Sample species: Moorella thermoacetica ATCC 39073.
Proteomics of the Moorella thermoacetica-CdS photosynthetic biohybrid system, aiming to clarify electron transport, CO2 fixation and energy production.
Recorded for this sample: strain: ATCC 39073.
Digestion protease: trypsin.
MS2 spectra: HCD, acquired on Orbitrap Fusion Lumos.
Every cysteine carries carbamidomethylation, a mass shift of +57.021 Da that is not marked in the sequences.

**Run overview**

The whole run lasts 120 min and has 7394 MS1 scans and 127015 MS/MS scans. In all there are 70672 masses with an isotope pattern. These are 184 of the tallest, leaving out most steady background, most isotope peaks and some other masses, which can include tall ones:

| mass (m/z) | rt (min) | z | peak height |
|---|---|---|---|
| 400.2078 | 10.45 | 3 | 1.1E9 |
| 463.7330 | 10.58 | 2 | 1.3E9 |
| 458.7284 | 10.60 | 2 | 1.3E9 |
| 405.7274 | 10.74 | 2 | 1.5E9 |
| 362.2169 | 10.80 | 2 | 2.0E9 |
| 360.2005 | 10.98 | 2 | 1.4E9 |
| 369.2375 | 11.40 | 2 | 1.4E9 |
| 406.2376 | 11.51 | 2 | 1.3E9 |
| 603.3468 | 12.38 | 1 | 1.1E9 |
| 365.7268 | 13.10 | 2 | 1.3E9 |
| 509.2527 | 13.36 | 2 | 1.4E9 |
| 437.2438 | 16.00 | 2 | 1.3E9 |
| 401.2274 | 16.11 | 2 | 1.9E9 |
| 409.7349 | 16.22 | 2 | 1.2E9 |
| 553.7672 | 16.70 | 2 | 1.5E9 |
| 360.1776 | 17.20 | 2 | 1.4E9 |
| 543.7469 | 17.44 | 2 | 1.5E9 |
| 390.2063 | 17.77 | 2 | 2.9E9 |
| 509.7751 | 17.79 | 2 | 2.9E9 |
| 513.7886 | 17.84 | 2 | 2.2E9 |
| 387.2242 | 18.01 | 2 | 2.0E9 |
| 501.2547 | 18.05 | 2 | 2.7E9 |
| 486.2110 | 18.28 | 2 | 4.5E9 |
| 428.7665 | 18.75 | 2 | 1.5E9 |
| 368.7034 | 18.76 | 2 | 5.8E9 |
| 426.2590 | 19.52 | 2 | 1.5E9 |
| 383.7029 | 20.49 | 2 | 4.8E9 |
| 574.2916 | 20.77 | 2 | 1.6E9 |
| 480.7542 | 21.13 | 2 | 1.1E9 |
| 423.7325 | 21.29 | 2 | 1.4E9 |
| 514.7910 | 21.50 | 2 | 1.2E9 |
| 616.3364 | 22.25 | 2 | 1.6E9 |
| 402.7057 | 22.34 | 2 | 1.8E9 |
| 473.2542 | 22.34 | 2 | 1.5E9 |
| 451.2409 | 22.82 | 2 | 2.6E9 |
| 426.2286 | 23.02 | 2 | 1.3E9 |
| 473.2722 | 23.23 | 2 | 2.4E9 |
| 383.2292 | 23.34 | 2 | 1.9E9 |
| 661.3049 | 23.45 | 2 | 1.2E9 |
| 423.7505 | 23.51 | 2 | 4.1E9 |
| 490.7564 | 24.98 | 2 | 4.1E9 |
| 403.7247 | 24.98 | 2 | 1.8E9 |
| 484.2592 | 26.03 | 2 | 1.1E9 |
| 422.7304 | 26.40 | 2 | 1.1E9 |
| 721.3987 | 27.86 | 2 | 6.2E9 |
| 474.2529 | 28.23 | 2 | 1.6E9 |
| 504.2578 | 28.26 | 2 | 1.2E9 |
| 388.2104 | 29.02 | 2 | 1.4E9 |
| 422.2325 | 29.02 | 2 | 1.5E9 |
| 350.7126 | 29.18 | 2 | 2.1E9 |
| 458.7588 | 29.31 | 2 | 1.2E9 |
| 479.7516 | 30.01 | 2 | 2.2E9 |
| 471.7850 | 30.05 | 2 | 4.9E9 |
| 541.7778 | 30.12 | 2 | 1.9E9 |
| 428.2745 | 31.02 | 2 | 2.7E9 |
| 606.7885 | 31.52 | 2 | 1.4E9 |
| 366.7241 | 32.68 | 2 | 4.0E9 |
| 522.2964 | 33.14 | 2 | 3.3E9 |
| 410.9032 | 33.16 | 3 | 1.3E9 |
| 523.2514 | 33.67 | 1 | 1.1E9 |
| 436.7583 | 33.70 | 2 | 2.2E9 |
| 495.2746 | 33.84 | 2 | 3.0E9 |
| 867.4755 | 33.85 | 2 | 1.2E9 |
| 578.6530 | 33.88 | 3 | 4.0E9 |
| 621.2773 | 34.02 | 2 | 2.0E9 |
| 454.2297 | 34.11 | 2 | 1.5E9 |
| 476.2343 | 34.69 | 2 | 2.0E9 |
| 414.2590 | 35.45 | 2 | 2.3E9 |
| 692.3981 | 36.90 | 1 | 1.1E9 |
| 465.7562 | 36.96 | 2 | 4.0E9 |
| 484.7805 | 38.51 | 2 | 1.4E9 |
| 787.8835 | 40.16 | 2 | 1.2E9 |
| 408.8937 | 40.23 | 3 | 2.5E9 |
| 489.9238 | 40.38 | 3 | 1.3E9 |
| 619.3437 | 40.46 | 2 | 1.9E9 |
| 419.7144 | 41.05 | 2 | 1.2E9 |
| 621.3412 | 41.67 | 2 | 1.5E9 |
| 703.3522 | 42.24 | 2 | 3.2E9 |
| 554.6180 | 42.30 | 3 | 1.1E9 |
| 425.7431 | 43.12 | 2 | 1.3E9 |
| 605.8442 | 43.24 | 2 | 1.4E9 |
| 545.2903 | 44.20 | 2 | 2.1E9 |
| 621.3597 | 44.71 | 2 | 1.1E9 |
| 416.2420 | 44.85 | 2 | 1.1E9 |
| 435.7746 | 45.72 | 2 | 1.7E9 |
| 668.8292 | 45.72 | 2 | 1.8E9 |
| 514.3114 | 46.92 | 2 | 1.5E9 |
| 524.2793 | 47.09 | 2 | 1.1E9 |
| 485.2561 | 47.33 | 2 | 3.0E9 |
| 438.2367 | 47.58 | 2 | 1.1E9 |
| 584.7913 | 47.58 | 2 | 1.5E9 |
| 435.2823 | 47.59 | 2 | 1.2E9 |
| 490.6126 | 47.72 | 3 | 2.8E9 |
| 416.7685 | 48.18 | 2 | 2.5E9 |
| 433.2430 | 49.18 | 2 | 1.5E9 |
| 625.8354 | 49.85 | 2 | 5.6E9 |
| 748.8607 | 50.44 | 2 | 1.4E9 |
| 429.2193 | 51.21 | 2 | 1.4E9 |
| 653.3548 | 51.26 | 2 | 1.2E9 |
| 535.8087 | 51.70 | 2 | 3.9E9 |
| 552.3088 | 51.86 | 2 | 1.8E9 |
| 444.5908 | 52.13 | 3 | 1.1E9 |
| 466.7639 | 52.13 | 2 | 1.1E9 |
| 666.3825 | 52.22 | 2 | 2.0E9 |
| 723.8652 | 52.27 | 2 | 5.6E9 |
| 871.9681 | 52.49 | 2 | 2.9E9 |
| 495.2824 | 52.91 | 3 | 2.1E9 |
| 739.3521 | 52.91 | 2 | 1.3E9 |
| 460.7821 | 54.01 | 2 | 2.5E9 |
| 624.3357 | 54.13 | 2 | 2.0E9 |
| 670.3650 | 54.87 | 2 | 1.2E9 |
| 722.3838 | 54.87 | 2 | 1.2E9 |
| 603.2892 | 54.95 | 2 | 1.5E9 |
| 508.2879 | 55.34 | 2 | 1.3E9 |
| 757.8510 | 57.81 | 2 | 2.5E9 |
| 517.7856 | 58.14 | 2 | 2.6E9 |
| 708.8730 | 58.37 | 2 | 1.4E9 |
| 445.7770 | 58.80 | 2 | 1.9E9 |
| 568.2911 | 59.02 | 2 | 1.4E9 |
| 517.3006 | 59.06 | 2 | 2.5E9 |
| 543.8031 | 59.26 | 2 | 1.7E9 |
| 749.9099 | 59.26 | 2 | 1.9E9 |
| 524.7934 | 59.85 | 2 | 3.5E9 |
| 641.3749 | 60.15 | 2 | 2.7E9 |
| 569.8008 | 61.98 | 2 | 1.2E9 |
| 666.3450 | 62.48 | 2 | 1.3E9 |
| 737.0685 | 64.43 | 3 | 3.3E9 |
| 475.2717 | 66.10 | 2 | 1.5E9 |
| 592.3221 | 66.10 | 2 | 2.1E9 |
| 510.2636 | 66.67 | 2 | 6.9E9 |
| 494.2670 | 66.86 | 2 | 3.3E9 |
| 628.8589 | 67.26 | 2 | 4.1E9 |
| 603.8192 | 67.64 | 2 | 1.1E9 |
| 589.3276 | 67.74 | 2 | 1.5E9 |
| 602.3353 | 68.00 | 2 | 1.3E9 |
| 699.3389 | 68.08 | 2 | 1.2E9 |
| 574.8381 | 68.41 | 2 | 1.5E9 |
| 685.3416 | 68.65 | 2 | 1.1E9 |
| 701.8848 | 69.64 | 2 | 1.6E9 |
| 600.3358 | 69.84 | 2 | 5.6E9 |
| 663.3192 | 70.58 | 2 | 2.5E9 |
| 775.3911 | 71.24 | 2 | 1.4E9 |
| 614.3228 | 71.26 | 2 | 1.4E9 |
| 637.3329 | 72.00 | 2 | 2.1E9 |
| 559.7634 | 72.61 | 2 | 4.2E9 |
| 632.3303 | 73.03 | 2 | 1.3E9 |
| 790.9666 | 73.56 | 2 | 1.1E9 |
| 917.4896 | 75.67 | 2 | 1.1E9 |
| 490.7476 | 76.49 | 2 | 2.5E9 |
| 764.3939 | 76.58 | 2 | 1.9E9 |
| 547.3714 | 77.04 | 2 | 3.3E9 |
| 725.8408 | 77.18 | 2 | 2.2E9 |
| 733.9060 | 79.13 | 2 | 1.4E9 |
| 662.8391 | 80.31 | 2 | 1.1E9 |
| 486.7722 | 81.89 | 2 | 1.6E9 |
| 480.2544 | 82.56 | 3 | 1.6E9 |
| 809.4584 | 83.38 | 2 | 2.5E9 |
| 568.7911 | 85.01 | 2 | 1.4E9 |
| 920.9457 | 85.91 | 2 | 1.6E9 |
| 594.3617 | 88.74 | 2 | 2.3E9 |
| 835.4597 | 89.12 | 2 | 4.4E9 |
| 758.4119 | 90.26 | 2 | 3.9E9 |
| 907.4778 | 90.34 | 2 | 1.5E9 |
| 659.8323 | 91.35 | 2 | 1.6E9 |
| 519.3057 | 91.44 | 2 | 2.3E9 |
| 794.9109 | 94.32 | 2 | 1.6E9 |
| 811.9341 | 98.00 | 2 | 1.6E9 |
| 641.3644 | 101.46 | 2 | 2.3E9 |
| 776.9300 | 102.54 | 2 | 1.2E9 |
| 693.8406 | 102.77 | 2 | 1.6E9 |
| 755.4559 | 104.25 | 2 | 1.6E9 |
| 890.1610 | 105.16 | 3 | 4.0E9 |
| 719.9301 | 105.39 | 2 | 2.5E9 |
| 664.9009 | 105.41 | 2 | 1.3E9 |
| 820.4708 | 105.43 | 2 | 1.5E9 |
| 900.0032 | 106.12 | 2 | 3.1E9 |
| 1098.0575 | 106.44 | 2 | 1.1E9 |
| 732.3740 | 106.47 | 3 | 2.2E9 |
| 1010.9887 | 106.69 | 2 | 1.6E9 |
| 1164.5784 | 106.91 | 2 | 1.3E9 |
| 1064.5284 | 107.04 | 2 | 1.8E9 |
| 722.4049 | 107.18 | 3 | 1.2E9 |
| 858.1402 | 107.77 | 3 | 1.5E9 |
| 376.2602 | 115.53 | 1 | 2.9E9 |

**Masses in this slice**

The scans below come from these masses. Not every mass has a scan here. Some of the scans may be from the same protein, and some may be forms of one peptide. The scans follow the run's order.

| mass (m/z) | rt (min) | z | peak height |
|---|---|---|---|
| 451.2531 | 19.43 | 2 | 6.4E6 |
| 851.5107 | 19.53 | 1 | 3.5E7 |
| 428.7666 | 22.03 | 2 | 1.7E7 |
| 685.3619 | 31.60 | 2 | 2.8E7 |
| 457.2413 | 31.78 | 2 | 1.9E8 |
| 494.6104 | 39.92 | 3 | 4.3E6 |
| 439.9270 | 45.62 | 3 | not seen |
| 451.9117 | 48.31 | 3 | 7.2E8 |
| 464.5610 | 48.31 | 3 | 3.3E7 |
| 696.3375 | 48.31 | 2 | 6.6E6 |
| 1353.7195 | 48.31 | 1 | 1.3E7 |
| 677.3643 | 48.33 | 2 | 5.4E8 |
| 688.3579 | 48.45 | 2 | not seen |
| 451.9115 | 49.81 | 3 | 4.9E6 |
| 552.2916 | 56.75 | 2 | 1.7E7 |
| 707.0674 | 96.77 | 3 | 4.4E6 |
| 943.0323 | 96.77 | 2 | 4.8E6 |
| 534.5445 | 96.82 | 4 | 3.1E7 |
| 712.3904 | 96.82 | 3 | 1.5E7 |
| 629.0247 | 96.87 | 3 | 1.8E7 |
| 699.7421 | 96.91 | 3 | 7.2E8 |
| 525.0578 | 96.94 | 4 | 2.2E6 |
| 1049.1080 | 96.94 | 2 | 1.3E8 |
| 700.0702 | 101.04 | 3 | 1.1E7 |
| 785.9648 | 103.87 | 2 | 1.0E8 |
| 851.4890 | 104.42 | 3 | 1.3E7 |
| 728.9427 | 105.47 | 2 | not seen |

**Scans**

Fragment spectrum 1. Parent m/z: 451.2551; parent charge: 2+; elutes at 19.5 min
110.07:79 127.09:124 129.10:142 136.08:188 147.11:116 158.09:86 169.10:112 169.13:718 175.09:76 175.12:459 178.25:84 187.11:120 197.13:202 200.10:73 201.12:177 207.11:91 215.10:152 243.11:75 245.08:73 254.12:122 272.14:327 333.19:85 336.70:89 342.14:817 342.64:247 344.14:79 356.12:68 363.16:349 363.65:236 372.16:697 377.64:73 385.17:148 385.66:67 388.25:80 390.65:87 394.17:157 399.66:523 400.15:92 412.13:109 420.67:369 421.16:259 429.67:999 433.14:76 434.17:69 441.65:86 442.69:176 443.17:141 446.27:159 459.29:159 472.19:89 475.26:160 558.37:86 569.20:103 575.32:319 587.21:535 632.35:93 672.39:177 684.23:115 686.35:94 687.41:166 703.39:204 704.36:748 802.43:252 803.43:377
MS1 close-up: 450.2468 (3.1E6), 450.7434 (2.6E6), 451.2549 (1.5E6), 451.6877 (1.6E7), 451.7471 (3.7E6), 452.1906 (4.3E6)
Peak identities: 147.11 y1 +K; 388.25 y4 +AAV; 459.29 y5 +A; 558.37 y6 +V; 687.41 y7 +E; 802.43 y8 +D; 215.10 b2 +VD; 344.14 b3 +E; 129.10 y1-H2O; 187.11 a2
ID: VDEVAAAVK [0.90]
Source protein: Pyruvate, phosphate dikinase (Moth_0607, Q2RKV2)

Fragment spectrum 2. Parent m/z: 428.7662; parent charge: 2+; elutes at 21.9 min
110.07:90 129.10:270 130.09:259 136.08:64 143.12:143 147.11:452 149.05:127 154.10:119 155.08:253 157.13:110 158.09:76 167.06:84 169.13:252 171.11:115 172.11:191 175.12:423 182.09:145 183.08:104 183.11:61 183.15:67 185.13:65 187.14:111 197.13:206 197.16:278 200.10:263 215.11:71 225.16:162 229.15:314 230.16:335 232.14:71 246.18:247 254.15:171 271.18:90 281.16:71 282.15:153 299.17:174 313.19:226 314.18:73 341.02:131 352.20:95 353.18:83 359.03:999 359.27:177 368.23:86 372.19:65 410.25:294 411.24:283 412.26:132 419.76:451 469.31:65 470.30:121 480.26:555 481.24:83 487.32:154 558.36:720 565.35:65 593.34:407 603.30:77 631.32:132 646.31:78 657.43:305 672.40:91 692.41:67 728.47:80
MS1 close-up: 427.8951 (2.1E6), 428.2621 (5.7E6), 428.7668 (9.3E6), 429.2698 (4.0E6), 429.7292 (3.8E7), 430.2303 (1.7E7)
Peak identities: 147.11 y1 +K; 246.18 y2 +V; 359.27 y3 +L; 487.32 y4 +Q; 558.36 y5 +A; 657.43 y6 +V; 728.47 y7 +A; 200.10 b2 +QA; 299.17 b3 +V; 129.10 y1-H2O; 130.09 y1-NH3; 229.15 y2-NH3; 469.31 y4-H2O; 470.30 y4-NH3; 182.09 b2-H2O; 183.08 b2-NH3; 281.16 b3-H2O; 282.15 b3-NH3; 352.20 b4-H2O; 353.18 b4-NH3; 480.26 b5-H2O; 481.24 b5-NH3; 593.34 b6-H2O; 692.41 b7-H2O; 172.11 a2; 271.18 a3; 419.76 precursor-H2O^2; 143.12 int AV-CO; 171.11 int AV; 313.19 int AQL; 412.26 int VAQL
ID: QAVAQLVK [0.99]
Source protein: Pyruvate, phosphate dikinase (Moth_0607, Q2RKV2)

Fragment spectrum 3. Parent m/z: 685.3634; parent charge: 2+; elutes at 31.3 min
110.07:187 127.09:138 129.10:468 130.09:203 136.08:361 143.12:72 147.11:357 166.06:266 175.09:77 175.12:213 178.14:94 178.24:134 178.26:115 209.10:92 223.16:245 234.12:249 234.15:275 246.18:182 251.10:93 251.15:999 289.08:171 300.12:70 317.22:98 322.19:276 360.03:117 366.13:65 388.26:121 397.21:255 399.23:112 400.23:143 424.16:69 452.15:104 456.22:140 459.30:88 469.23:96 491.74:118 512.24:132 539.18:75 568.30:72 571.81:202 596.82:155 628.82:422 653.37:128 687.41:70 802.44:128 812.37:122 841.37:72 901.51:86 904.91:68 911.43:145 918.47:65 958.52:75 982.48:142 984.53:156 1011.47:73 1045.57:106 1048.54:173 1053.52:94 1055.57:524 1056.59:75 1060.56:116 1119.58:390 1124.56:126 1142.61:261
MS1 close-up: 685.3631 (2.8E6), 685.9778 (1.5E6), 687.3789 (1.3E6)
Relative to scan 1, the neutral mass is about 468.22 Da heavier. The peaks in common include that scan's y1, y4, y5, y7 and y8. Moved by the same mass: scan 1's b3 to 812.37 (b7 here).
Peak identities: 147.11 y1 +K; 246.18 y2 +V; 317.22 y3 +A; 388.26 y4 +A; 459.30 y5 +A; 687.41 y7 +EV; 802.44 y8 +D; 901.51 y9 +V; 1048.54 y10 +M(ox); 1119.58 y11 +A; 628.82 y12^2 +H; 251.15 b2 +LH; 322.19 b3 +A; 469.23 b4 +M(ox); 568.30 b5 +V; 812.37 b7 +DE; 911.43 b8 +V; 456.22 b8^2; 982.48 b9 +A; 491.74 b9^2; 1053.52 b10 +A; 1124.56 b11 +A; 129.10 y1-H2O; 130.09 y1-NH3; 223.16 a2; 653.37 precursor-CH4SO^2; 209.10 int HA; 110.07 imm H
ID: LHAM(ox)VDEVAAAVK [0.99]
Source protein: Pyruvate, phosphate dikinase (Moth_0607, Q2RKV2)

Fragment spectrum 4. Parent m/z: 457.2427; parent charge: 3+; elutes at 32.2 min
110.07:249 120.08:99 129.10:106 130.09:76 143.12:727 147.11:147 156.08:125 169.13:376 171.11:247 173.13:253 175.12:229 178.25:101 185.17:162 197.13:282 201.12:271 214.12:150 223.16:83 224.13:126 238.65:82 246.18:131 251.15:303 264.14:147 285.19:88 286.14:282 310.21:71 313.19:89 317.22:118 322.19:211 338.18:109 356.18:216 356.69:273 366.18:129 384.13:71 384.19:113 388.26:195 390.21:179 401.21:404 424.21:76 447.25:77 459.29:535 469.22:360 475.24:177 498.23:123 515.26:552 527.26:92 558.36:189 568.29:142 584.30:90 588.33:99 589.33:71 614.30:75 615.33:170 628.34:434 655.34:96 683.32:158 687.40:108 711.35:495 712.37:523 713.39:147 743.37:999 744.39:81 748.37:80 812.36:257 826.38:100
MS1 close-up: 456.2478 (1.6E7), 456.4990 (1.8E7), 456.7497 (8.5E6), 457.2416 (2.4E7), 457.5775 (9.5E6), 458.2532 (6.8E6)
The same neutral mass as scan 3, at another charge. The peaks in common include that scan's b5, b7, y1, y2, y3, y4, y5 and y7.
Peak identities: 147.11 y1 +K; 246.18 y2 +V; 317.22 y3 +A; 388.26 y4 +A; 459.29 y5 +A; 558.36 y6 +V; 687.40 y7 +E; 251.15 b2 +LH; 322.19 b3 +A; 469.22 b4 +M(ox); 568.29 b5 +V; 683.32 b6 +D; 812.36 b7 +E; 129.10 y1-H2O; 130.09 y1-NH3; 223.16 a2; 214.12 int AAA; 313.19 int VAAA; 110.07 imm H
ID: LHAM(ox)VDEVAAAVK [0.99]
Source protein: Pyruvate, phosphate dikinase (Moth_0607, Q2RKV2)
Probably mixed in: HLSHLPVIVDPSHGTGR, 4+, precursor 456.25. Ions: 175.12 y1; 338.18 b3; 390.21 y4; 475.24 b4; 527.26 y5; 614.30 y6; 711.35 y7; 826.38 y8

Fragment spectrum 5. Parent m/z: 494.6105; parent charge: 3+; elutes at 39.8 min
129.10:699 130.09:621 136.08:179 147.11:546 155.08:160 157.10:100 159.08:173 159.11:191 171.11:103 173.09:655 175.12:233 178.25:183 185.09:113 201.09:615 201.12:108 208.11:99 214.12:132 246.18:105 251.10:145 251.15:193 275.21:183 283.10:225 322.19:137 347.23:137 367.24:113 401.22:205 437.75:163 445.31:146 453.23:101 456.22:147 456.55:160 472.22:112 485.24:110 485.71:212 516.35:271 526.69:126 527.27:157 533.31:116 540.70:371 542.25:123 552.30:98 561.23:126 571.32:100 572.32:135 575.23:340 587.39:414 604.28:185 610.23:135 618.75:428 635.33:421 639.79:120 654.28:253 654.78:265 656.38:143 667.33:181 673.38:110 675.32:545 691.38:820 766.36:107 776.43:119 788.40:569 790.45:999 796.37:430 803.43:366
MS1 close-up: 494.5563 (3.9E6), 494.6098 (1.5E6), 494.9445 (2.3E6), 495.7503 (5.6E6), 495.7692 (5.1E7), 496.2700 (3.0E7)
Compared with scan 3, this peptide measures about 112.10 Da heavier. The peaks in common include that scan's b2, b3 and y1.
Peak identities: 147.11 y1 +K; 275.21 y2 +K; 445.31 y4 +AV; 516.35 y5 +A; 587.39 y6 +A; 251.15 b2 +LH; 322.19 b3 +A; 453.23 b4 +M; 552.30 b5 +V; 667.33 b6 +D; 796.37 b7 +E; 129.10 y1-H2O; 130.09 y1-NH3; 214.12 int AAA
ID: LHAMVDEVAAAVKK [0.99]
Source protein: Pyruvate, phosphate dikinase (Moth_0607, Q2RKV2)

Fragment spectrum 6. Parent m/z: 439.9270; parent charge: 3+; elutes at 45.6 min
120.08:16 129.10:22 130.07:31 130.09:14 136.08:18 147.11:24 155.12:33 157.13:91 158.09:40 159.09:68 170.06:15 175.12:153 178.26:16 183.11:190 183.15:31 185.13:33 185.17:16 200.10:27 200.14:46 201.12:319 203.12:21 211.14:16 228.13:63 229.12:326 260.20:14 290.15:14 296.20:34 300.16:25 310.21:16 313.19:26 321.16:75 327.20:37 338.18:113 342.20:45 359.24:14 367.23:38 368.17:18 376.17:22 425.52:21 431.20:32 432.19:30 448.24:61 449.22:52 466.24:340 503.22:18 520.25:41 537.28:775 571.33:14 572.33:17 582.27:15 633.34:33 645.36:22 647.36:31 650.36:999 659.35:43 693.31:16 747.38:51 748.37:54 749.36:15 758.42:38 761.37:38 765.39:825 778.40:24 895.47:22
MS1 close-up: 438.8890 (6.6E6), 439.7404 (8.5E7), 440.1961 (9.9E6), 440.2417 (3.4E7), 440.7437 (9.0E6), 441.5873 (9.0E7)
Peak identities: 175.12 y1 +R; 659.35 y5; 758.42 y6 +V; 895.47 y7 +H; 448.24 y7^2; 211.14 b2 +PL; 310.21 b3 +V; 572.33 b10^2; 158.09 y1-NH3; 183.15 a2
ID: PLVIHVNELQR [0.65] / anything else [0.35]
Source protein: Pyruvate, phosphate dikinase (Moth_0607, Q2RKV2), if the peptide is right

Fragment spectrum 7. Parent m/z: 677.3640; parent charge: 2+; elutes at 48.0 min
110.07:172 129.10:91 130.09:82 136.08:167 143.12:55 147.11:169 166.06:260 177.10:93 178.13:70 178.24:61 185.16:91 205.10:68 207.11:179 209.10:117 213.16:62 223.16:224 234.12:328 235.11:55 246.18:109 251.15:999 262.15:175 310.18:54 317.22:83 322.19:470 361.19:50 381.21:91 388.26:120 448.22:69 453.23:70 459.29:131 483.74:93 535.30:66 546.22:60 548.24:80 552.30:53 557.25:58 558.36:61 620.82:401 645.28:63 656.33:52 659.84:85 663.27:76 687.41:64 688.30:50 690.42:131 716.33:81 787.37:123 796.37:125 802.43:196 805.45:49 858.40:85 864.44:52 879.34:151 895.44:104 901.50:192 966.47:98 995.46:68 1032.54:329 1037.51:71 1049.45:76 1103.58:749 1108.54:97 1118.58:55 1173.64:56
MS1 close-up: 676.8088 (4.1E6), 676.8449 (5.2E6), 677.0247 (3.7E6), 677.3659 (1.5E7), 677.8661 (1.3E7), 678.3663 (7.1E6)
Relative to scan 4, this peptide measures about 15.99 Da lighter. The peaks in common include that scan's b3, y1, y2, y3, y4, y5, y6 and y7. Moved by the same mass: that scan's b4 to 453.23, b5 to 552.30, b7 to 796.37.
Peak identities: 147.11 y1 +K; 246.18 y2 +V; 317.22 y3 +A; 388.26 y4 +A; 459.29 y5 +A; 558.36 y6 +V; 687.41 y7 +E; 802.43 y8 +D; 901.50 y9 +V; 1032.54 y10 +M; 1103.58 y11 +A; 620.82 y12^2 +H; 251.15 b2 +LH; 322.19 b3 +A; 453.23 b4 +M; 552.30 b5 +V; 796.37 b7 +DE; 895.44 b8 +V; 448.22 b8^2; 966.47 b9 +A; 483.74 b9^2; 1037.51 b10 +A; 1108.54 b11 +A; 129.10 y1-H2O; 130.09 y1-NH3; 223.16 a2; 209.10 int HA; 110.07 imm H
ID: LHAMVDEVAAAVK [0.99]
Source protein: Pyruvate, phosphate dikinase (Moth_0607, Q2RKV2)

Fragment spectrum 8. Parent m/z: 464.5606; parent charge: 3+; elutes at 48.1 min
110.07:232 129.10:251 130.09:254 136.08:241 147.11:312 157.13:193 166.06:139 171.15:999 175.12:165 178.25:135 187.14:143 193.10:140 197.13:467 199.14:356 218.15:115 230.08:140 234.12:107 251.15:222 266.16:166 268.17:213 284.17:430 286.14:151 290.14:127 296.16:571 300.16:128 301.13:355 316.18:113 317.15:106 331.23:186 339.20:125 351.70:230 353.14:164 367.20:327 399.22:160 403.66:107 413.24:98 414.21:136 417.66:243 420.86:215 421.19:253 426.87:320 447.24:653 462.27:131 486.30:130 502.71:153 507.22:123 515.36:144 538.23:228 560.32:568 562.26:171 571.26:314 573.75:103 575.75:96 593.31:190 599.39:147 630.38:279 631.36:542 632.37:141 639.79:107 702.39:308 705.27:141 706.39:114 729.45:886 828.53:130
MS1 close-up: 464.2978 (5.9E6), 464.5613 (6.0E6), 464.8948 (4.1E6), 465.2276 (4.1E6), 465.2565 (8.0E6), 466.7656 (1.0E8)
Against scan 7, this peptide measures about 37.95 Da heavier. Recurring here: that scan's b2 and y1. Moved by the same mass, divided by the ion's charge: scan 7's b9^2 to 502.71, y12^2 to 639.79.
Peak identities: 147.11 y1 +K; 571.26 y11^2; 639.79 y12^2 +H; 426.87 y12^3; 251.15 b2 +LH; 705.27 b6; 353.14 b6^2; 417.66 b7^2 +E; 502.71 b9^2 +VA; 538.23 b10^2 +A; 573.75 b11^2 +A; 129.10 y1-H2O; 130.09 y1-NH3; 562.26 y11-H2O^2; 110.07 imm H
ID: LHAMVDEVAAAVK, carrying a calcium ion in place of two protons (+37.947 Da) at an undetermined site [0.90]
Source protein: Pyruvate, phosphate dikinase (Moth_0607, Q2RKV2)

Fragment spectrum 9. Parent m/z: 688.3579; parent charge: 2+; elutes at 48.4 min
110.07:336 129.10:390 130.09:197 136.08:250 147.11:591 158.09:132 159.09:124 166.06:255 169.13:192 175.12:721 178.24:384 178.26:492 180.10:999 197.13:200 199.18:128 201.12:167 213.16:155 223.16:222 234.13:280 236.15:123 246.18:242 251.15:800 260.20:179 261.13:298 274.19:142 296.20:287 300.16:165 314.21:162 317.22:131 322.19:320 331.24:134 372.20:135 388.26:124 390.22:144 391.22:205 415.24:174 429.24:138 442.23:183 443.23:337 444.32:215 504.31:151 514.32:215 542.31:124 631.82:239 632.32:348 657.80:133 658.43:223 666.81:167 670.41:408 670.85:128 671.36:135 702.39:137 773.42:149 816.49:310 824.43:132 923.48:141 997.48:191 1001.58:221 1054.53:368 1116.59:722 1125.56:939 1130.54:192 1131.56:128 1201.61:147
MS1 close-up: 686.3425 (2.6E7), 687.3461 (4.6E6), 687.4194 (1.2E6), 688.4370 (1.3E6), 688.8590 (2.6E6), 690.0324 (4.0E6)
Against scan 7, this peptide measures about 21.99 Da heavier. Recurring here: that scan's b2, b3, y1, y2 and y3. Shifted by that mass: that scan's b11 to 1130.54, y8 to 824.43, y9 to 923.48, y10 to 1054.53, y11 to 1125.56.
Peak identities: 147.11 y1 +K; 246.18 y2 +V; 317.22 y3 +A; 824.43 y8; 923.48 y9 +V; 1054.53 y10 +M; 1125.56 y11 +A; 631.82 y12^2 +H; 251.15 b2 +LH; 322.19 b3 +A; 1130.54 b11; 129.10 y1-H2O; 130.09 y1-NH3; 223.16 a2; 300.16 int EVA; 110.07 imm H; 632.32 y12^2 13C
ID: LHAMVDEVAAAVK, carrying a sodium ion in place of a proton (+21.982 Da) at an undetermined site [0.90]
Source protein: Pyruvate, phosphate dikinase (Moth_0607, Q2RKV2)

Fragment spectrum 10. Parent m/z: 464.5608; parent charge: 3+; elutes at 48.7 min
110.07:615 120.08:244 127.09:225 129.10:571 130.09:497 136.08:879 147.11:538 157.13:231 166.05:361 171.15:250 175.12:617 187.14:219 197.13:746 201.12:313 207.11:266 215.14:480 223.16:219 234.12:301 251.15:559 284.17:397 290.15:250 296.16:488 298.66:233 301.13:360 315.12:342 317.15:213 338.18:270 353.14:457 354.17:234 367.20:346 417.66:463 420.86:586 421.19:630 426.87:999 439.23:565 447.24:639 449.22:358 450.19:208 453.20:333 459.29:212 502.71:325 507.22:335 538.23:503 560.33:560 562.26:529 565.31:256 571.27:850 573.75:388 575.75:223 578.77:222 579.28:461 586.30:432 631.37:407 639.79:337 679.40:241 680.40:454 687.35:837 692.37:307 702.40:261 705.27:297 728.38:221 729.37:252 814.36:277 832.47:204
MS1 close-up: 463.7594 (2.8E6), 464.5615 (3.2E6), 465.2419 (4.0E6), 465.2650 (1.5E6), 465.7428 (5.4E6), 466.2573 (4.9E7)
Same precursor as scan 8. Shared peaks include scan 8's b7^2, b9^2, b10^2, b11^2, y1, y11^2, y12^2 and y12^3.
Peak identities: 147.11 y1 +K; 459.29 y5; 571.27 y11^2; 639.79 y12^2 +H; 426.87 y12^3; 251.15 b2 +LH; 705.27 b6; 353.14 b6^2; 417.66 b7^2 +E; 502.71 b9^2 +VA; 538.23 b10^2 +A; 573.75 b11^2 +A; 129.10 y1-H2O; 130.09 y1-NH3; 562.26 y11-H2O^2; 223.16 a2; 110.07 imm H
ID: LHAMVDEVAAAVK and a calcium ion in place of two protons (+37.947 Da), position not fixed by the fragments [0.90]
Source protein: Pyruvate, phosphate dikinase (Moth_0607, Q2RKV2)

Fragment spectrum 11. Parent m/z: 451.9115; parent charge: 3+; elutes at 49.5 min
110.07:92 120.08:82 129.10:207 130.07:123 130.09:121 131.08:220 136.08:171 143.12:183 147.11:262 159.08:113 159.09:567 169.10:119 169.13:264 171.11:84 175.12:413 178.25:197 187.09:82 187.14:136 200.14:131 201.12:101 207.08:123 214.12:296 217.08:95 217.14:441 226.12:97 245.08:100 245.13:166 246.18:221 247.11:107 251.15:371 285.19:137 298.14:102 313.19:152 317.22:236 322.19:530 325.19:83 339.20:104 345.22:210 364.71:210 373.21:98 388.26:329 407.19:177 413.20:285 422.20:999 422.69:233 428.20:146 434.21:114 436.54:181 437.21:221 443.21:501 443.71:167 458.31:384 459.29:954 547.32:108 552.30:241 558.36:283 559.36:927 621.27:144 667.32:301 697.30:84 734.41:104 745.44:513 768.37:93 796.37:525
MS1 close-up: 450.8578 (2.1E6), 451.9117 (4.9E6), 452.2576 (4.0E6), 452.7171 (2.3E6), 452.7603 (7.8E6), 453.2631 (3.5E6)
Same neutral mass as scan 7, at another charge. Recurring here: scan 7's b5, b7, y1, y2, y3, y4, y5 and y6.
Peak identities: 147.11 y1 +K; 246.18 y2 +V; 317.22 y3 +A; 388.26 y4 +A; 459.29 y5 +A; 558.36 y6 +V; 251.15 b2 +LH; 322.19 b3 +A; 552.30 b5 +MV; 667.32 b6 +D; 796.37 b7 +E; 129.10 y1-H2O; 130.09 y1-NH3; 768.37 a7; 214.12 int AAA; 313.19 int VAAA; 443.21 int VDEV; 110.07 imm H
ID: LHAMVDEVAAAVK [0.99]
Source protein: Pyruvate, phosphate dikinase (Moth_0607, Q2RKV2)

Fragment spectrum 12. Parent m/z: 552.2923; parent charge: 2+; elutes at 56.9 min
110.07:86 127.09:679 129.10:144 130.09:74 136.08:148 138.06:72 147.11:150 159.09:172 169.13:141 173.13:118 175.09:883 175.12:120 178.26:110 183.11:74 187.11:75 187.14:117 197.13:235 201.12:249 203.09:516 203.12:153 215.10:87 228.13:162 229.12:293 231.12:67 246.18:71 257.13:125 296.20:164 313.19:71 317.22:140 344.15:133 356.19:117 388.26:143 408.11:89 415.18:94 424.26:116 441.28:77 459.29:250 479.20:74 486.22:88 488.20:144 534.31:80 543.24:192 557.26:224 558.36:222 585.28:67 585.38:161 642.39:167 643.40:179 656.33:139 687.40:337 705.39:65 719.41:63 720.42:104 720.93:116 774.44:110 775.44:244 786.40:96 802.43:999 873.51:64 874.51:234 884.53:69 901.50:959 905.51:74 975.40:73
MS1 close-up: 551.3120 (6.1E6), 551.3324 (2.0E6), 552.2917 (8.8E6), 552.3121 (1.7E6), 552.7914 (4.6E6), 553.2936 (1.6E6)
Relative to scan 1, this peptide measures about 202.07 Da heavier. The peaks in common include that scan's y1, y4, y5, y6, y7 and y8.
Peak identities: 147.11 y1 +K; 246.18 y2 +V; 317.22 y3 +A; 388.26 y4 +A; 459.29 y5 +A; 558.36 y6 +V; 687.40 y7 +E; 802.43 y8 +D; 901.50 y9 +V; 203.09 b2 +AM; 129.10 y1-H2O; 130.09 y1-NH3; 175.09 a2; 187.11 int VD-CO; 201.12 int EV-CO; 203.12 int MV-CO; 215.10 int VD; 229.12 int EV; 231.12 int MV; 313.19 int VAAA; 344.15 int VDE; 415.18 int DEVA
ID: AMVDEVAAAVK [0.99]
Source protein: Pyruvate, phosphate dikinase (Moth_0607, Q2RKV2)

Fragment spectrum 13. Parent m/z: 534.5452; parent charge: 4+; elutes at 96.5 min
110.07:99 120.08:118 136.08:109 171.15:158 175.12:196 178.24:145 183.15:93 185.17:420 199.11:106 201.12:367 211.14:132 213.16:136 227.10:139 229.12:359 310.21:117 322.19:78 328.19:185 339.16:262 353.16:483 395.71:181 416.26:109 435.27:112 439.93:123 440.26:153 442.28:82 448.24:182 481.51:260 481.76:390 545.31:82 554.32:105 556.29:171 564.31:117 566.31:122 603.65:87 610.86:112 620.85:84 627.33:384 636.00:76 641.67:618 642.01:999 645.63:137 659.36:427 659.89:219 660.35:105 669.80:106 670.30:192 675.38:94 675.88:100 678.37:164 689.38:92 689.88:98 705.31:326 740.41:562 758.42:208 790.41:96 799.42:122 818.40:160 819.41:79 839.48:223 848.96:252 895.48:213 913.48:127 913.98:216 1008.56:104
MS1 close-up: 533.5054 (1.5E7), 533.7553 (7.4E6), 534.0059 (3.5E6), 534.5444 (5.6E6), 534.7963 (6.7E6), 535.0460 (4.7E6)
Peak identities: 175.12 y1 +R; 416.26 y3 +LQ; 758.42 y6 +VNE; 895.48 y7 +H; 448.24 y7^2; 1008.56 y8 +I; 554.32 y9^2 +V; 610.86 y10^2 +L; 439.93 y11^3 +P; 799.42 y13^2 +E(ca)I; 848.96 y14^2 +V; 566.31 y14^3; 913.48 y15^2 +E; 641.67 y16^3 +P; 481.51 y16^4; 213.16 b2 +VL; 310.21 b3 +P; 705.31 b6 +EVE(ca); 818.40 b7 +I; 689.38 b12^2; 740.41 y6-H2O; 185.17 a2; 790.41 a7; 110.07 imm H; 440.26 y11^3 13C; 481.76 y16^4 13C; 642.01 y16^3 13C; 689.88 b12^2 13C; 913.98 y15^2 13C
ID: VLPEVEIPLVIHVNELQR, carrying a calcium ion in place of two protons (+37.947 Da) at an undetermined site [0.90]
Source protein: Pyruvate, phosphate dikinase (Moth_0607, Q2RKV2)

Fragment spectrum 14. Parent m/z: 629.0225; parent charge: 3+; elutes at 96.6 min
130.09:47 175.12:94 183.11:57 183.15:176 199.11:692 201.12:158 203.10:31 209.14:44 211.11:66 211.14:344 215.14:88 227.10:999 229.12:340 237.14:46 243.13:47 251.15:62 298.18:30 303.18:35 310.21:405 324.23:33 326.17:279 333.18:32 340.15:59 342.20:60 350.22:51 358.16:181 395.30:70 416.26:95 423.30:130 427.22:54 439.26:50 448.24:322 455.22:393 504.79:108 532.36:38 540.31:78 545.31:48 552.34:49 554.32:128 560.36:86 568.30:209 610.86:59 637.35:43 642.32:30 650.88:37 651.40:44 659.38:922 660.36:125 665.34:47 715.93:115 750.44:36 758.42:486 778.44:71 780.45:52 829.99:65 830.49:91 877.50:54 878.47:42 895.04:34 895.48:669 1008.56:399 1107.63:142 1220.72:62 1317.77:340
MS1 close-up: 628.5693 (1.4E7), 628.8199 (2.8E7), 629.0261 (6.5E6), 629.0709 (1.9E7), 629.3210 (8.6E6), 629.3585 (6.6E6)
Against scan 13, this peptide measures about 250.11 Da lighter. The peaks in common include that scan's y1, y3, y6, y7, y7^2, y8, y9^2 and y10^2. Shifted by that mass: scan 13's b6 to 455.22 (b4 here), b7 to 568.30 (b5 here).
Peak identities: 175.12 y1 +R; 303.18 y2 +Q; 416.26 y3 +L; 545.31 y4 +E; 758.42 y6 +VN; 895.48 y7 +H; 448.24 y7^2; 1008.56 y8 +I; 504.79 y8^2; 1107.63 y9 +V; 554.32 y9^2; 1220.72 y10 +L; 610.86 y10^2; 1317.77 y11 +P; 659.38 y11^2; 715.93 y12^2 +I; 780.45 y13^2 +E; 829.99 y14^2 +V; 227.10 b2 +PE; 326.17 b3 +V; 455.22 b4 +E; 568.30 b5 +I; 778.44 b7 +PL; 877.50 b8 +V; 642.32 y5-NH3; 650.88 y11-NH3^2; 199.11 a2; 298.18 a3; 427.22 a4; 540.31 a5; 750.44 a7; 183.15 int IP-CO; 201.12 int EV-CO; 209.14 int HV-CO; 211.11 int EV-H2O; 211.14 int IP; 215.14 int EI-CO; 229.12 int EV; 237.14 int HV; 243.13 int EI; 251.15 int IH; 310.21 int PLV; 324.23 int IPL; 340.15 int EVE-H2O; 342.20 int VEI; 350.22 int VIH; 358.16 int EVE; 423.30 int IPLV; 439.26 int VEIP; 560.36 int PLVIH; 830.49 y14^2 13C
ID: PEVEIPLVIHVNELQR [0.99]
Source protein: Pyruvate, phosphate dikinase (Moth_0607, Q2RKV2)

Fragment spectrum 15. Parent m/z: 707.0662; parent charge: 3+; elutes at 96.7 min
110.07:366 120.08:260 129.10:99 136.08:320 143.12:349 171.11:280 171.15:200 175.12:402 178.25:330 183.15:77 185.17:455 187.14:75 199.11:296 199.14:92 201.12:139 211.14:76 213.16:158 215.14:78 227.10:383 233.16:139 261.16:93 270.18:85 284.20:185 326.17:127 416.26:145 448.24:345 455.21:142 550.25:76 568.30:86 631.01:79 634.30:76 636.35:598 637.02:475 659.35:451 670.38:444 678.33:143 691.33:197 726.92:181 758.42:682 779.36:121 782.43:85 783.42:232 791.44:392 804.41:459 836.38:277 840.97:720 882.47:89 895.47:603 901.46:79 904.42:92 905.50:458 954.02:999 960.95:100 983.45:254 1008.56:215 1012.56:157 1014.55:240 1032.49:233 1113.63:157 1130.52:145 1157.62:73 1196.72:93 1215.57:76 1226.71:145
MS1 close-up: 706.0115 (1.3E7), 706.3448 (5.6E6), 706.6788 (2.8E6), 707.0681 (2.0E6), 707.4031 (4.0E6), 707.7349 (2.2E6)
Peak identities: none made
ID: no peptide assigned

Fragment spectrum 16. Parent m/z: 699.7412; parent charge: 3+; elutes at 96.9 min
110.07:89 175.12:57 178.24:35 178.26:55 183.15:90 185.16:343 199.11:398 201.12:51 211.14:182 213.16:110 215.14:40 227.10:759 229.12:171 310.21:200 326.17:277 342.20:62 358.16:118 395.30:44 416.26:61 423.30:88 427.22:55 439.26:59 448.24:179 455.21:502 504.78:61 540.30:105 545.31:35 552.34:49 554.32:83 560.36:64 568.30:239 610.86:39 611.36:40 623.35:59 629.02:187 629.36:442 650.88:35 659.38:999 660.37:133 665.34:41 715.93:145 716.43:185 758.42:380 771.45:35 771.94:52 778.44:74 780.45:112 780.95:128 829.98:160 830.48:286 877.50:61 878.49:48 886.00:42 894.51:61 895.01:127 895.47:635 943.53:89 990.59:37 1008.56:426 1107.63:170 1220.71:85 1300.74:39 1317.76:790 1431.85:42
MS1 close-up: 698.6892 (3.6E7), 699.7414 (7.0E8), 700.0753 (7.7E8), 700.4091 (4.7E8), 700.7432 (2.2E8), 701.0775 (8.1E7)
Relative to scan 13, this peptide measures about 37.95 Da lighter. Recurring here: that scan's y1, y3, y6, y7, y7^2, y8, y9^2 and y10^2. Moved by the same mass, divided by the ion's charge: scan 13's b7 to 780.45, y14^2 to 829.98, y15^2 to 894.51, y16^3 to 629.02.
Peak identities: 175.12 y1 +R; 416.26 y3 +LQ; 545.31 y4 +E; 758.42 y6 +VN; 895.47 y7 +H; 448.24 y7^2; 1008.56 y8 +I; 504.78 y8^2; 1107.63 y9 +V; 554.32 y9^2; 1220.71 y10 +L; 610.86 y10^2; 1317.76 y11 +P; 659.38 y11^2; 715.93 y12^2 +I; 829.98 y14^2 +VE; 894.51 y15^2 +E; 629.02 y16^3 +P; 213.16 b2 +VL; 310.21 b3 +P; 439.26 b4 +E; 780.45 b7 +VEI; 877.50 b8 +P; 990.59 b9 +L; 1300.74 y11-NH3; 650.88 y11-NH3^2; 771.45 y13-H2O^2; 771.94 y13-NH3^2; 185.16 a2; 183.15 int LP-CO; 199.11 int PE-CO; 201.12 int EV-CO; 211.14 int LP; 227.10 int PE; 229.12 int EV; 326.17 int PEV; 342.20 int VEI; 358.16 int EVE; 423.30 int IPLV; 455.21 int PEVE; 560.36 int PLVIH; 568.30 int PEVEI; 110.07 imm H; 611.36 y10^2 13C; 716.43 y12^2 13C; 830.48 y14^2 13C; 895.01 y15^2 13C
ID: VLPEVEIPLVIHVNELQR [0.99]
Source protein: Pyruvate, phosphate dikinase (Moth_0607, Q2RKV2)

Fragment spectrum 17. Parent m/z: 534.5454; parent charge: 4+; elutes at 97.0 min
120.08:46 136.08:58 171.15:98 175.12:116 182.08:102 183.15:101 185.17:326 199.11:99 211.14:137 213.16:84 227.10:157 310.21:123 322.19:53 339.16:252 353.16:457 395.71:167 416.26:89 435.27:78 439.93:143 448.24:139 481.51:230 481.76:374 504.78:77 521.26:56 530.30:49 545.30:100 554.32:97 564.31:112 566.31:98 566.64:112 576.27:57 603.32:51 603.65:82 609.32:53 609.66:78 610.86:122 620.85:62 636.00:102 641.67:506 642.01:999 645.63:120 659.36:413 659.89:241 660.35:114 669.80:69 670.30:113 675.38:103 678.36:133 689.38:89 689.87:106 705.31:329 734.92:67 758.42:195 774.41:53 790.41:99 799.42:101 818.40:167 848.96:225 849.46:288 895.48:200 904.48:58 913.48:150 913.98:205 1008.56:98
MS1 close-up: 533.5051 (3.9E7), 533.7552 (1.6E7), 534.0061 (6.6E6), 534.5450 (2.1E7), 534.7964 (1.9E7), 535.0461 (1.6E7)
Same precursor as scan 13. The peaks in common include that scan's y10^2, y11^3, y13^2, y14^2, y14^3, y15^2, y16^3 and y16^4.
Peak identities: 175.12 y1 +R; 416.26 y3 +LQ; 545.30 y4 +E; 758.42 y6 +VN; 895.48 y7 +H; 448.24 y7^2; 1008.56 y8 +I; 504.78 y8^2; 554.32 y9^2 +V; 610.86 y10^2 +L; 439.93 y11^3 +P; 799.42 y13^2 +E(ca)I; 848.96 y14^2 +V; 566.31 y14^3; 913.48 y15^2 +E; 609.32 y15^3; 641.67 y16^3 +P; 481.51 y16^4; 213.16 b2 +VL; 310.21 b3 +P; 705.31 b6 +EVE(ca); 818.40 b7 +I; 689.38 b12^2; 904.48 y15-H2O^2; 185.17 a2; 790.41 a7; 481.76 y16^4 13C; 566.64 y14^3 13C; 609.66 y15^3 13C; 642.01 y16^3 13C; 849.46 y14^2 13C; 913.98 y15^2 13C
ID: VLPEVEIPLVIHVNELQR plus a calcium ion in place of two protons (+37.947 Da), site not determined [0.90]
Source protein: Pyruvate, phosphate dikinase (Moth_0607, Q2RKV2)

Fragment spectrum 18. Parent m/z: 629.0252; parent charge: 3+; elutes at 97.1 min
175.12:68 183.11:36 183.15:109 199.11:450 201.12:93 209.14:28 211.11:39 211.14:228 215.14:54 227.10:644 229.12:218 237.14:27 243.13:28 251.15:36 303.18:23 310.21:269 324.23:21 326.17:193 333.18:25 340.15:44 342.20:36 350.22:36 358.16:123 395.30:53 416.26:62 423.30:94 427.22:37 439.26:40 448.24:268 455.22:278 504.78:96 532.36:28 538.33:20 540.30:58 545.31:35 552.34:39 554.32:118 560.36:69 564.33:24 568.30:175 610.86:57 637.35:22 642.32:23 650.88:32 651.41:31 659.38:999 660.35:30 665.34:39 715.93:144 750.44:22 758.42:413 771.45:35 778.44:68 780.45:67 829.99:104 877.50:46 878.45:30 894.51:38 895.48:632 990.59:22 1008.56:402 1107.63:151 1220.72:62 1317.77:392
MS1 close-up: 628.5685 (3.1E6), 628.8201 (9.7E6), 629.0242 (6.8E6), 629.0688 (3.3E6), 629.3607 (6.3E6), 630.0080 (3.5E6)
The same precursor as scan 14. The peaks in common include that scan's y9^2, y10, y10^2, y11, y11^2, y12^2, y13^2 and y14^2.
Peak identities: 175.12 y1 +R; 303.18 y2 +Q; 416.26 y3 +L; 545.31 y4 +E; 758.42 y6 +VN; 895.48 y7 +H; 448.24 y7^2; 1008.56 y8 +I; 504.78 y8^2; 1107.63 y9 +V; 554.32 y9^2; 1220.72 y10 +L; 610.86 y10^2; 1317.77 y11 +P; 659.38 y11^2; 715.93 y12^2 +I; 780.45 y13^2 +E; 829.99 y14^2 +V; 894.51 y15^2 +E; 227.10 b2 +PE; 326.17 b3 +V; 455.22 b4 +E; 568.30 b5 +I; 778.44 b7 +PL; 877.50 b8 +V; 990.59 b9 +I; 564.33 b10^2 +H; 642.32 y5-NH3; 878.45 y7-NH3; 650.88 y11-NH3^2; 771.45 y13-H2O^2; 199.11 a2; 427.22 a4; 540.30 a5; 750.44 a7; 183.15 int IP-CO; 201.12 int EV-CO; 209.14 int HV-CO; 211.11 int EV-H2O; 211.14 int IP; 215.14 int EI-CO; 229.12 int EV; 237.14 int HV; 243.13 int EI; 251.15 int IH; 310.21 int PLV; 324.23 int IPL; 340.15 int EVE-H2O; 342.20 int VEI; 350.22 int VIH; 358.16 int EVE; 423.30 int IPLV; 439.26 int VEIP; 560.36 int PLVIH
ID: PEVEIPLVIHVNELQR [0.99]
Source protein: Pyruvate, phosphate dikinase (Moth_0607, Q2RKV2)

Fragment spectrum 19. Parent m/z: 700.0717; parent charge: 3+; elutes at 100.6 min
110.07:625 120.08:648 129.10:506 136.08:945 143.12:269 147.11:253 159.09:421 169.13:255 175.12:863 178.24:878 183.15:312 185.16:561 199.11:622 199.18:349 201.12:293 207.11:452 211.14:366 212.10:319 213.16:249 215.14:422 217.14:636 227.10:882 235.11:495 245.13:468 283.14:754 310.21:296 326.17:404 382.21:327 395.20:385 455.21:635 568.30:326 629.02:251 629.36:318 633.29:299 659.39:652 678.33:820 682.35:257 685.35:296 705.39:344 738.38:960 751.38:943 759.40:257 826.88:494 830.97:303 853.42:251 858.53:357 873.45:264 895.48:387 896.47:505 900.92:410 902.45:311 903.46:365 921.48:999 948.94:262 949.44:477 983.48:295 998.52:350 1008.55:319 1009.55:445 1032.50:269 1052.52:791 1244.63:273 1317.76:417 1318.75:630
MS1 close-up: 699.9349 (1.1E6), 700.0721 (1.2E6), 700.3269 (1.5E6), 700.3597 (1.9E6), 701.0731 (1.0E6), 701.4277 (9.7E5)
Peak identities: 175.12 y1 +R; 895.48 y7; 1008.55 y8 +I; 1317.76 y11 +PLV; 659.39 y11^2; 629.02 y16^3; 213.16 b2 +VL; 310.21 b3 +P; 185.16 a2; 110.07 imm H; 629.36 y16^3 13C
ID: VLPEVEIPLVIHVNELQR selected as M+1 [0.35] / VLPEVEIPLVIHVN(deam)ELQR [0.25] / VLPEVEIPLVIHVNELQ(deam)R [0.15] / anything else [0.25]
Source protein: Pyruvate, phosphate dikinase (Moth_0607, Q2RKV2), if the peptide is right

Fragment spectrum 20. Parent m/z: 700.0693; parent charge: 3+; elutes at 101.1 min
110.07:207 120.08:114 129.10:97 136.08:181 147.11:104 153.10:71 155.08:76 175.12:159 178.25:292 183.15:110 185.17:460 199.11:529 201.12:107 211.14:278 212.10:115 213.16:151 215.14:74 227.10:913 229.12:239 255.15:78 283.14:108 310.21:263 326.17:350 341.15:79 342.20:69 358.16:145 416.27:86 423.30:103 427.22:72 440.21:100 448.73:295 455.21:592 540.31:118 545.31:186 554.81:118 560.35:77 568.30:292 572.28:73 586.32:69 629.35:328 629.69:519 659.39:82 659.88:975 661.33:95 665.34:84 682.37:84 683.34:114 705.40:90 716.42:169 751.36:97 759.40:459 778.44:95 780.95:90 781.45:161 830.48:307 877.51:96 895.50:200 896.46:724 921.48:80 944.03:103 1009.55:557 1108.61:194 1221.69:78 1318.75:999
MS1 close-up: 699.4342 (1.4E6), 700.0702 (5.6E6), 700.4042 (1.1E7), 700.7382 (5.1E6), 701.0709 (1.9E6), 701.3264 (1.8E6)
Relative to scan 16, this peptide measures about 0.98 Da heavier. Shared peaks include that scan's b2, b3, b8, y1, y3 and y4. Shifted by that mass, divided by the ion's charge: scan 16's y6 to 759.40, y7 to 896.46, y7^2 to 448.73, y8 to 1009.55, y9 to 1108.61.
Peak identities: 175.12 y1 +R; 416.27 y3 +LQ; 545.31 y4 +E; 759.40 y6 +VN(deam); 896.46 y7 +H; 448.73 y7^2; 1009.55 y8 +I; 1108.61 y9 +V; 554.81 y9^2; 1221.69 y10 +L; 1318.75 y11 +P; 659.88 y11^2; 716.42 y12^2 +I; 830.48 y14^2 +VE; 629.35 y16^3 +PE; 213.16 b2 +VL; 310.21 b3 +P; 877.51 b8; 185.17 a2; 183.15 int LP-CO; 199.11 int PE-CO; 201.12 int EV-CO; 211.14 int LP; 227.10 int PE; 229.12 int EV; 326.17 int PEV; 342.20 int VEI; 358.16 int EVE; 423.30 int IPLV; 455.21 int PEVE; 560.35 int PLVIH; 568.30 int PEVEI; 110.07 imm H; 629.69 y16^3 13C
ID: VLPEVEIPLVIHVN(deam)ELQR [0.98]
Source protein: Pyruvate, phosphate dikinase (Moth_0607, Q2RKV2)

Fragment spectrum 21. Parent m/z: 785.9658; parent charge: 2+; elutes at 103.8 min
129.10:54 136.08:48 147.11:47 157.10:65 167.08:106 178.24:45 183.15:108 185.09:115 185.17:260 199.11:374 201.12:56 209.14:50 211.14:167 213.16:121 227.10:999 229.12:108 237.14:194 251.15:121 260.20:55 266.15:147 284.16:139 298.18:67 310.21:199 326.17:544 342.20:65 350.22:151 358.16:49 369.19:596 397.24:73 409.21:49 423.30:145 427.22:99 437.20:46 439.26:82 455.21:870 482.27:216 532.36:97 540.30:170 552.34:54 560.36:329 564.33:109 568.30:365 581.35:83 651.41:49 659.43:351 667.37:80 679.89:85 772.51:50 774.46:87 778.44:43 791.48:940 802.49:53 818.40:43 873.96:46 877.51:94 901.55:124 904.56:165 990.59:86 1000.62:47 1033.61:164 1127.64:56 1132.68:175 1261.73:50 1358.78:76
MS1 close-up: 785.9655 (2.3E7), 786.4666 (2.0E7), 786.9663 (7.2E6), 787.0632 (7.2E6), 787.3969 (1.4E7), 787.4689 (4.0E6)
Relative to scan 16, this peptide measures about 526.28 Da lighter. Recurring here: that scan's b2, b3, b4, b8 and b9. Shifted by that mass: scan 16's y7 to 369.19 (y3 here), y8 to 482.27 (y4 here), y9 to 581.35 (y5 here), y11 to 791.48 (y7 here).
Peak identities: 369.19 y3 +HVN; 482.27 y4 +I; 581.35 y5 +V; 791.48 y7 +PL; 904.56 y8 +I; 1033.61 y9 +E; 1132.68 y10 +V; 1261.73 y11 +E; 1358.78 y12 +P; 679.89 y12^2; 213.16 b2 +VL; 310.21 b3 +P; 439.26 b4 +E; 667.37 b6 +VE; 877.51 b8 +IP; 990.59 b9 +L; 774.46 y7-NH3; 185.17 a2; 326.17 int PEV; 342.20 int VEI; 350.22 int VIH; 358.16 int EVE; 423.30 int IPLV; 455.21 int PEVE; 560.36 int PLVIH; 568.30 int PEVEI; 659.43 int PLVIHV
ID: VLPEVEIPLVIHVN [0.99]
Source protein: Pyruvate, phosphate dikinase (Moth_0607, Q2RKV2)

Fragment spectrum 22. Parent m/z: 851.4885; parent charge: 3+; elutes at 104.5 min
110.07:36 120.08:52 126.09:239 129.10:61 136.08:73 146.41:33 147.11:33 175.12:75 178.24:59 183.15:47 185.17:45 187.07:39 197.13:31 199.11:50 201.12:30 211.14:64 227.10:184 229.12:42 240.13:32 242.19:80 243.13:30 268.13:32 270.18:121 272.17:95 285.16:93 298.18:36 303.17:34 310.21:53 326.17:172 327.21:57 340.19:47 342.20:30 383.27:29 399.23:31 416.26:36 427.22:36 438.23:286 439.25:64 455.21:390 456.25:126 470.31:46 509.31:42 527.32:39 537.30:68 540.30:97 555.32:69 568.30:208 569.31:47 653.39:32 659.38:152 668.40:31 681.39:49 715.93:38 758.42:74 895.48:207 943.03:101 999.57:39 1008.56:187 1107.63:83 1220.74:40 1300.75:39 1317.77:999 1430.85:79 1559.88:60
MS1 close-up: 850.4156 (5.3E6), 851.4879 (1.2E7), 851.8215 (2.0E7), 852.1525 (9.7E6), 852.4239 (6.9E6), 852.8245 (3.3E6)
Against scan 16, this peptide measures about 455.24 Da heavier. The peaks in common include that scan's y3, y6, y7, y8, y9, y11, y11^2 and y12^2. Shifted by that mass: scan 16's b2 to 668.40 (b6 here).
Peak identities: 175.12 y1 +R; 416.26 y3 +LQ; 758.42 y6 +VNE; 895.48 y7 +H; 1008.56 y8 +I; 1107.63 y9 +V; 1317.77 y11 +PL; 659.38 y11^2; 1430.85 y12 +I; 715.93 y12^2; 1559.88 y13 +E; 943.03 y16^2 +PEV; 999.57 y17^2 +L; 187.07 b2 +EG; 456.25 b4 +VK(ac); 555.32 b5 +V; 668.40 b6 +L; 1300.75 y11-NH3; 268.13 b3-H2O; 438.23 b4-H2O; 537.30 b5-H2O; 527.32 a5; 183.15 int LP-CO; 199.11 int PE-CO; 201.12 int EV-CO; 211.14 int LP; 227.10 int PE; 229.12 int EV; 242.19 int VK(ac)-CO; 243.13 int EI; 270.18 int VK(ac); 310.21 int VLP; 326.17 int PEV; 340.19 int LPE; 342.20 int VEI; 383.27 int K(ac)VL; 455.21 int PEVE; 568.30 int PEVEI; 110.07 imm H; 126.09 imm K(ac)-NH3
ID: EGVK(ac)VLPEVEIPLVIHVNELQR [0.90]
Source protein: Pyruvate, phosphate dikinase (Moth_0607, Q2RKV2)

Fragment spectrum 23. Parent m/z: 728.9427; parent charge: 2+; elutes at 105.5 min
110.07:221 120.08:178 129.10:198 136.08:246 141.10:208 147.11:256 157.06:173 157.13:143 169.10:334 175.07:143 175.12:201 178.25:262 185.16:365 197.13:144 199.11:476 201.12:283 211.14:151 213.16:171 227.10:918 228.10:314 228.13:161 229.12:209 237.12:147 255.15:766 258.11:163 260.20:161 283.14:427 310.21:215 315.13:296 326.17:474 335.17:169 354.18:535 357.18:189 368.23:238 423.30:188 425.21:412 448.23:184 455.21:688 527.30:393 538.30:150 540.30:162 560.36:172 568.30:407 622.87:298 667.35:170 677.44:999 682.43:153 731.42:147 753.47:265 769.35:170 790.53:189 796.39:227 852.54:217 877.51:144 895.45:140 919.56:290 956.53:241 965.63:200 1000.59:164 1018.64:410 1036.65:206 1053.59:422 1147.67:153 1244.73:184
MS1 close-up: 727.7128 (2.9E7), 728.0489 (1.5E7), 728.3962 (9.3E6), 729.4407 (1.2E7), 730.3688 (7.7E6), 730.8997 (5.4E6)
Relative to scan 21, the neutral mass is about 114.05 Da lighter. Shared peaks include scan 21's b2, b3 and b8. Shifted by that mass: that scan's y3 to 255.15 (y2 here), y4 to 368.23 (y3 here), y7 to 677.44 (y6 here), y8 to 790.53 (y7 here), y9 to 919.56 (y8 here).
Peak identities: 255.15 y2 +HV; 368.23 y3 +I; 677.44 y6 +PLV; 790.53 y7 +I; 919.56 y8 +E; 1018.64 y9 +V; 1147.67 y10 +E; 1244.73 y11 +P; 622.87 y11^2; 213.16 b2 +VL; 310.21 b3 +P; 877.51 b8; 185.16 a2; 326.17 int PEV; 423.30 int IPLV; 455.21 int PEVE; 560.36 int PLVIH; 568.30 int PEVEI; 110.07 imm H
ID: VLPEVEIPLVIHV [0.99]
Source protein: Pyruvate, phosphate dikinase (Moth_0607, Q2RKV2)

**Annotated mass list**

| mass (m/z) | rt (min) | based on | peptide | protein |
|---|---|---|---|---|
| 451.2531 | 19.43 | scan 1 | VDEVAAAVK | Pyruvate, phosphate dikinase (Q2RKV2) |
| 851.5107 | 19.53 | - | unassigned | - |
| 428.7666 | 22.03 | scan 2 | QAVAQLVK | Pyruvate, phosphate dikinase (Q2RKV2) |
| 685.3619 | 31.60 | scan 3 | LHAM(ox)VDEVAAAVK | Pyruvate, phosphate dikinase (Q2RKV2) |
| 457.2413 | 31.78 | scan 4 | LHAM(ox)VDEVAAAVK | Pyruvate, phosphate dikinase (Q2RKV2) |
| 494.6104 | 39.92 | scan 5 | LHAMVDEVAAAVKK | Pyruvate, phosphate dikinase (Q2RKV2) |
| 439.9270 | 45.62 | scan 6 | PLVIHVNELQR (uncertain) | Pyruvate, phosphate dikinase (Q2RKV2), if the peptide is right |
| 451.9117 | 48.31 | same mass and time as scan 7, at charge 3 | LHAMVDEVAAAVK | Pyruvate, phosphate dikinase (Q2RKV2) |
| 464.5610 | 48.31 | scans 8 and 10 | LHAMVDEVAAAVK, carrying a calcium ion in place of two protons (+37.947 Da) at an undetermined site | Pyruvate, phosphate dikinase (Q2RKV2) |
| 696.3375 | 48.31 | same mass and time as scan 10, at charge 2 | LHAMVDEVAAAVK, carrying a calcium ion in place of two protons (+37.947 Da) at an undetermined site | Pyruvate, phosphate dikinase (Q2RKV2) |
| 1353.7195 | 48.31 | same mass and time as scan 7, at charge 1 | LHAMVDEVAAAVK | Pyruvate, phosphate dikinase (Q2RKV2) |
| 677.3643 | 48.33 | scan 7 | LHAMVDEVAAAVK | Pyruvate, phosphate dikinase (Q2RKV2) |
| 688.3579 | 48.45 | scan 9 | LHAMVDEVAAAVK with a sodium ion in place of a proton (+21.982 Da) (unlocalised) | Pyruvate, phosphate dikinase (Q2RKV2) |
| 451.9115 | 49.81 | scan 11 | LHAMVDEVAAAVK | Pyruvate, phosphate dikinase (Q2RKV2) |
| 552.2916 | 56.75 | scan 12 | AMVDEVAAAVK | Pyruvate, phosphate dikinase (Q2RKV2) |
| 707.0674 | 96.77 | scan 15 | unassigned | - |
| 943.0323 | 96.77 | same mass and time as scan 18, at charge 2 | PEVEIPLVIHVNELQR | Pyruvate, phosphate dikinase (Q2RKV2) |
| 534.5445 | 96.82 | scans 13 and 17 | VLPEVEIPLVIHVNELQR with a calcium ion in place of two protons (+37.947 Da); the site is not settled | Pyruvate, phosphate dikinase (Q2RKV2) |
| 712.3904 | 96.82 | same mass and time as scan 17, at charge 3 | VLPEVEIPLVIHVNELQR with a calcium ion in place of two protons (+37.947 Da); the site is not settled | Pyruvate, phosphate dikinase (Q2RKV2) |
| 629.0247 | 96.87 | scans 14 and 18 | PEVEIPLVIHVNELQR | Pyruvate, phosphate dikinase (Q2RKV2) |
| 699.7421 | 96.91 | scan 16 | VLPEVEIPLVIHVNELQR | Pyruvate, phosphate dikinase (Q2RKV2) |
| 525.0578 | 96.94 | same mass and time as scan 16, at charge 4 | VLPEVEIPLVIHVNELQR | Pyruvate, phosphate dikinase (Q2RKV2) |
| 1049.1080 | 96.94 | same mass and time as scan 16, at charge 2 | VLPEVEIPLVIHVNELQR | Pyruvate, phosphate dikinase (Q2RKV2) |
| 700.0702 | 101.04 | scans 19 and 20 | VLPEVEIPLVIHVN(deam)ELQR | Pyruvate, phosphate dikinase (Q2RKV2) |
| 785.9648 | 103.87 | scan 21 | VLPEVEIPLVIHVN | Pyruvate, phosphate dikinase (Q2RKV2) |
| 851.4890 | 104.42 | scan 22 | EGVK(ac)VLPEVEIPLVIHVNELQR | Pyruvate, phosphate dikinase (Q2RKV2) |
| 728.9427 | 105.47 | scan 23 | VLPEVEIPLVIHV | Pyruvate, phosphate dikinase (Q2RKV2) |

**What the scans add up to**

- Scans 1, 2, 3, 4, 5, 7, 8, 9, 10, 11, 12, 13, 14, 16, 17, 18, 20, 21, 22 and 23: 10 peptides of Pyruvate, phosphate dikinase (Moth_0607, Q2RKV2). These scans cover residues 693-736 of its 884 residues. Scans 6 and 19 may belong here too.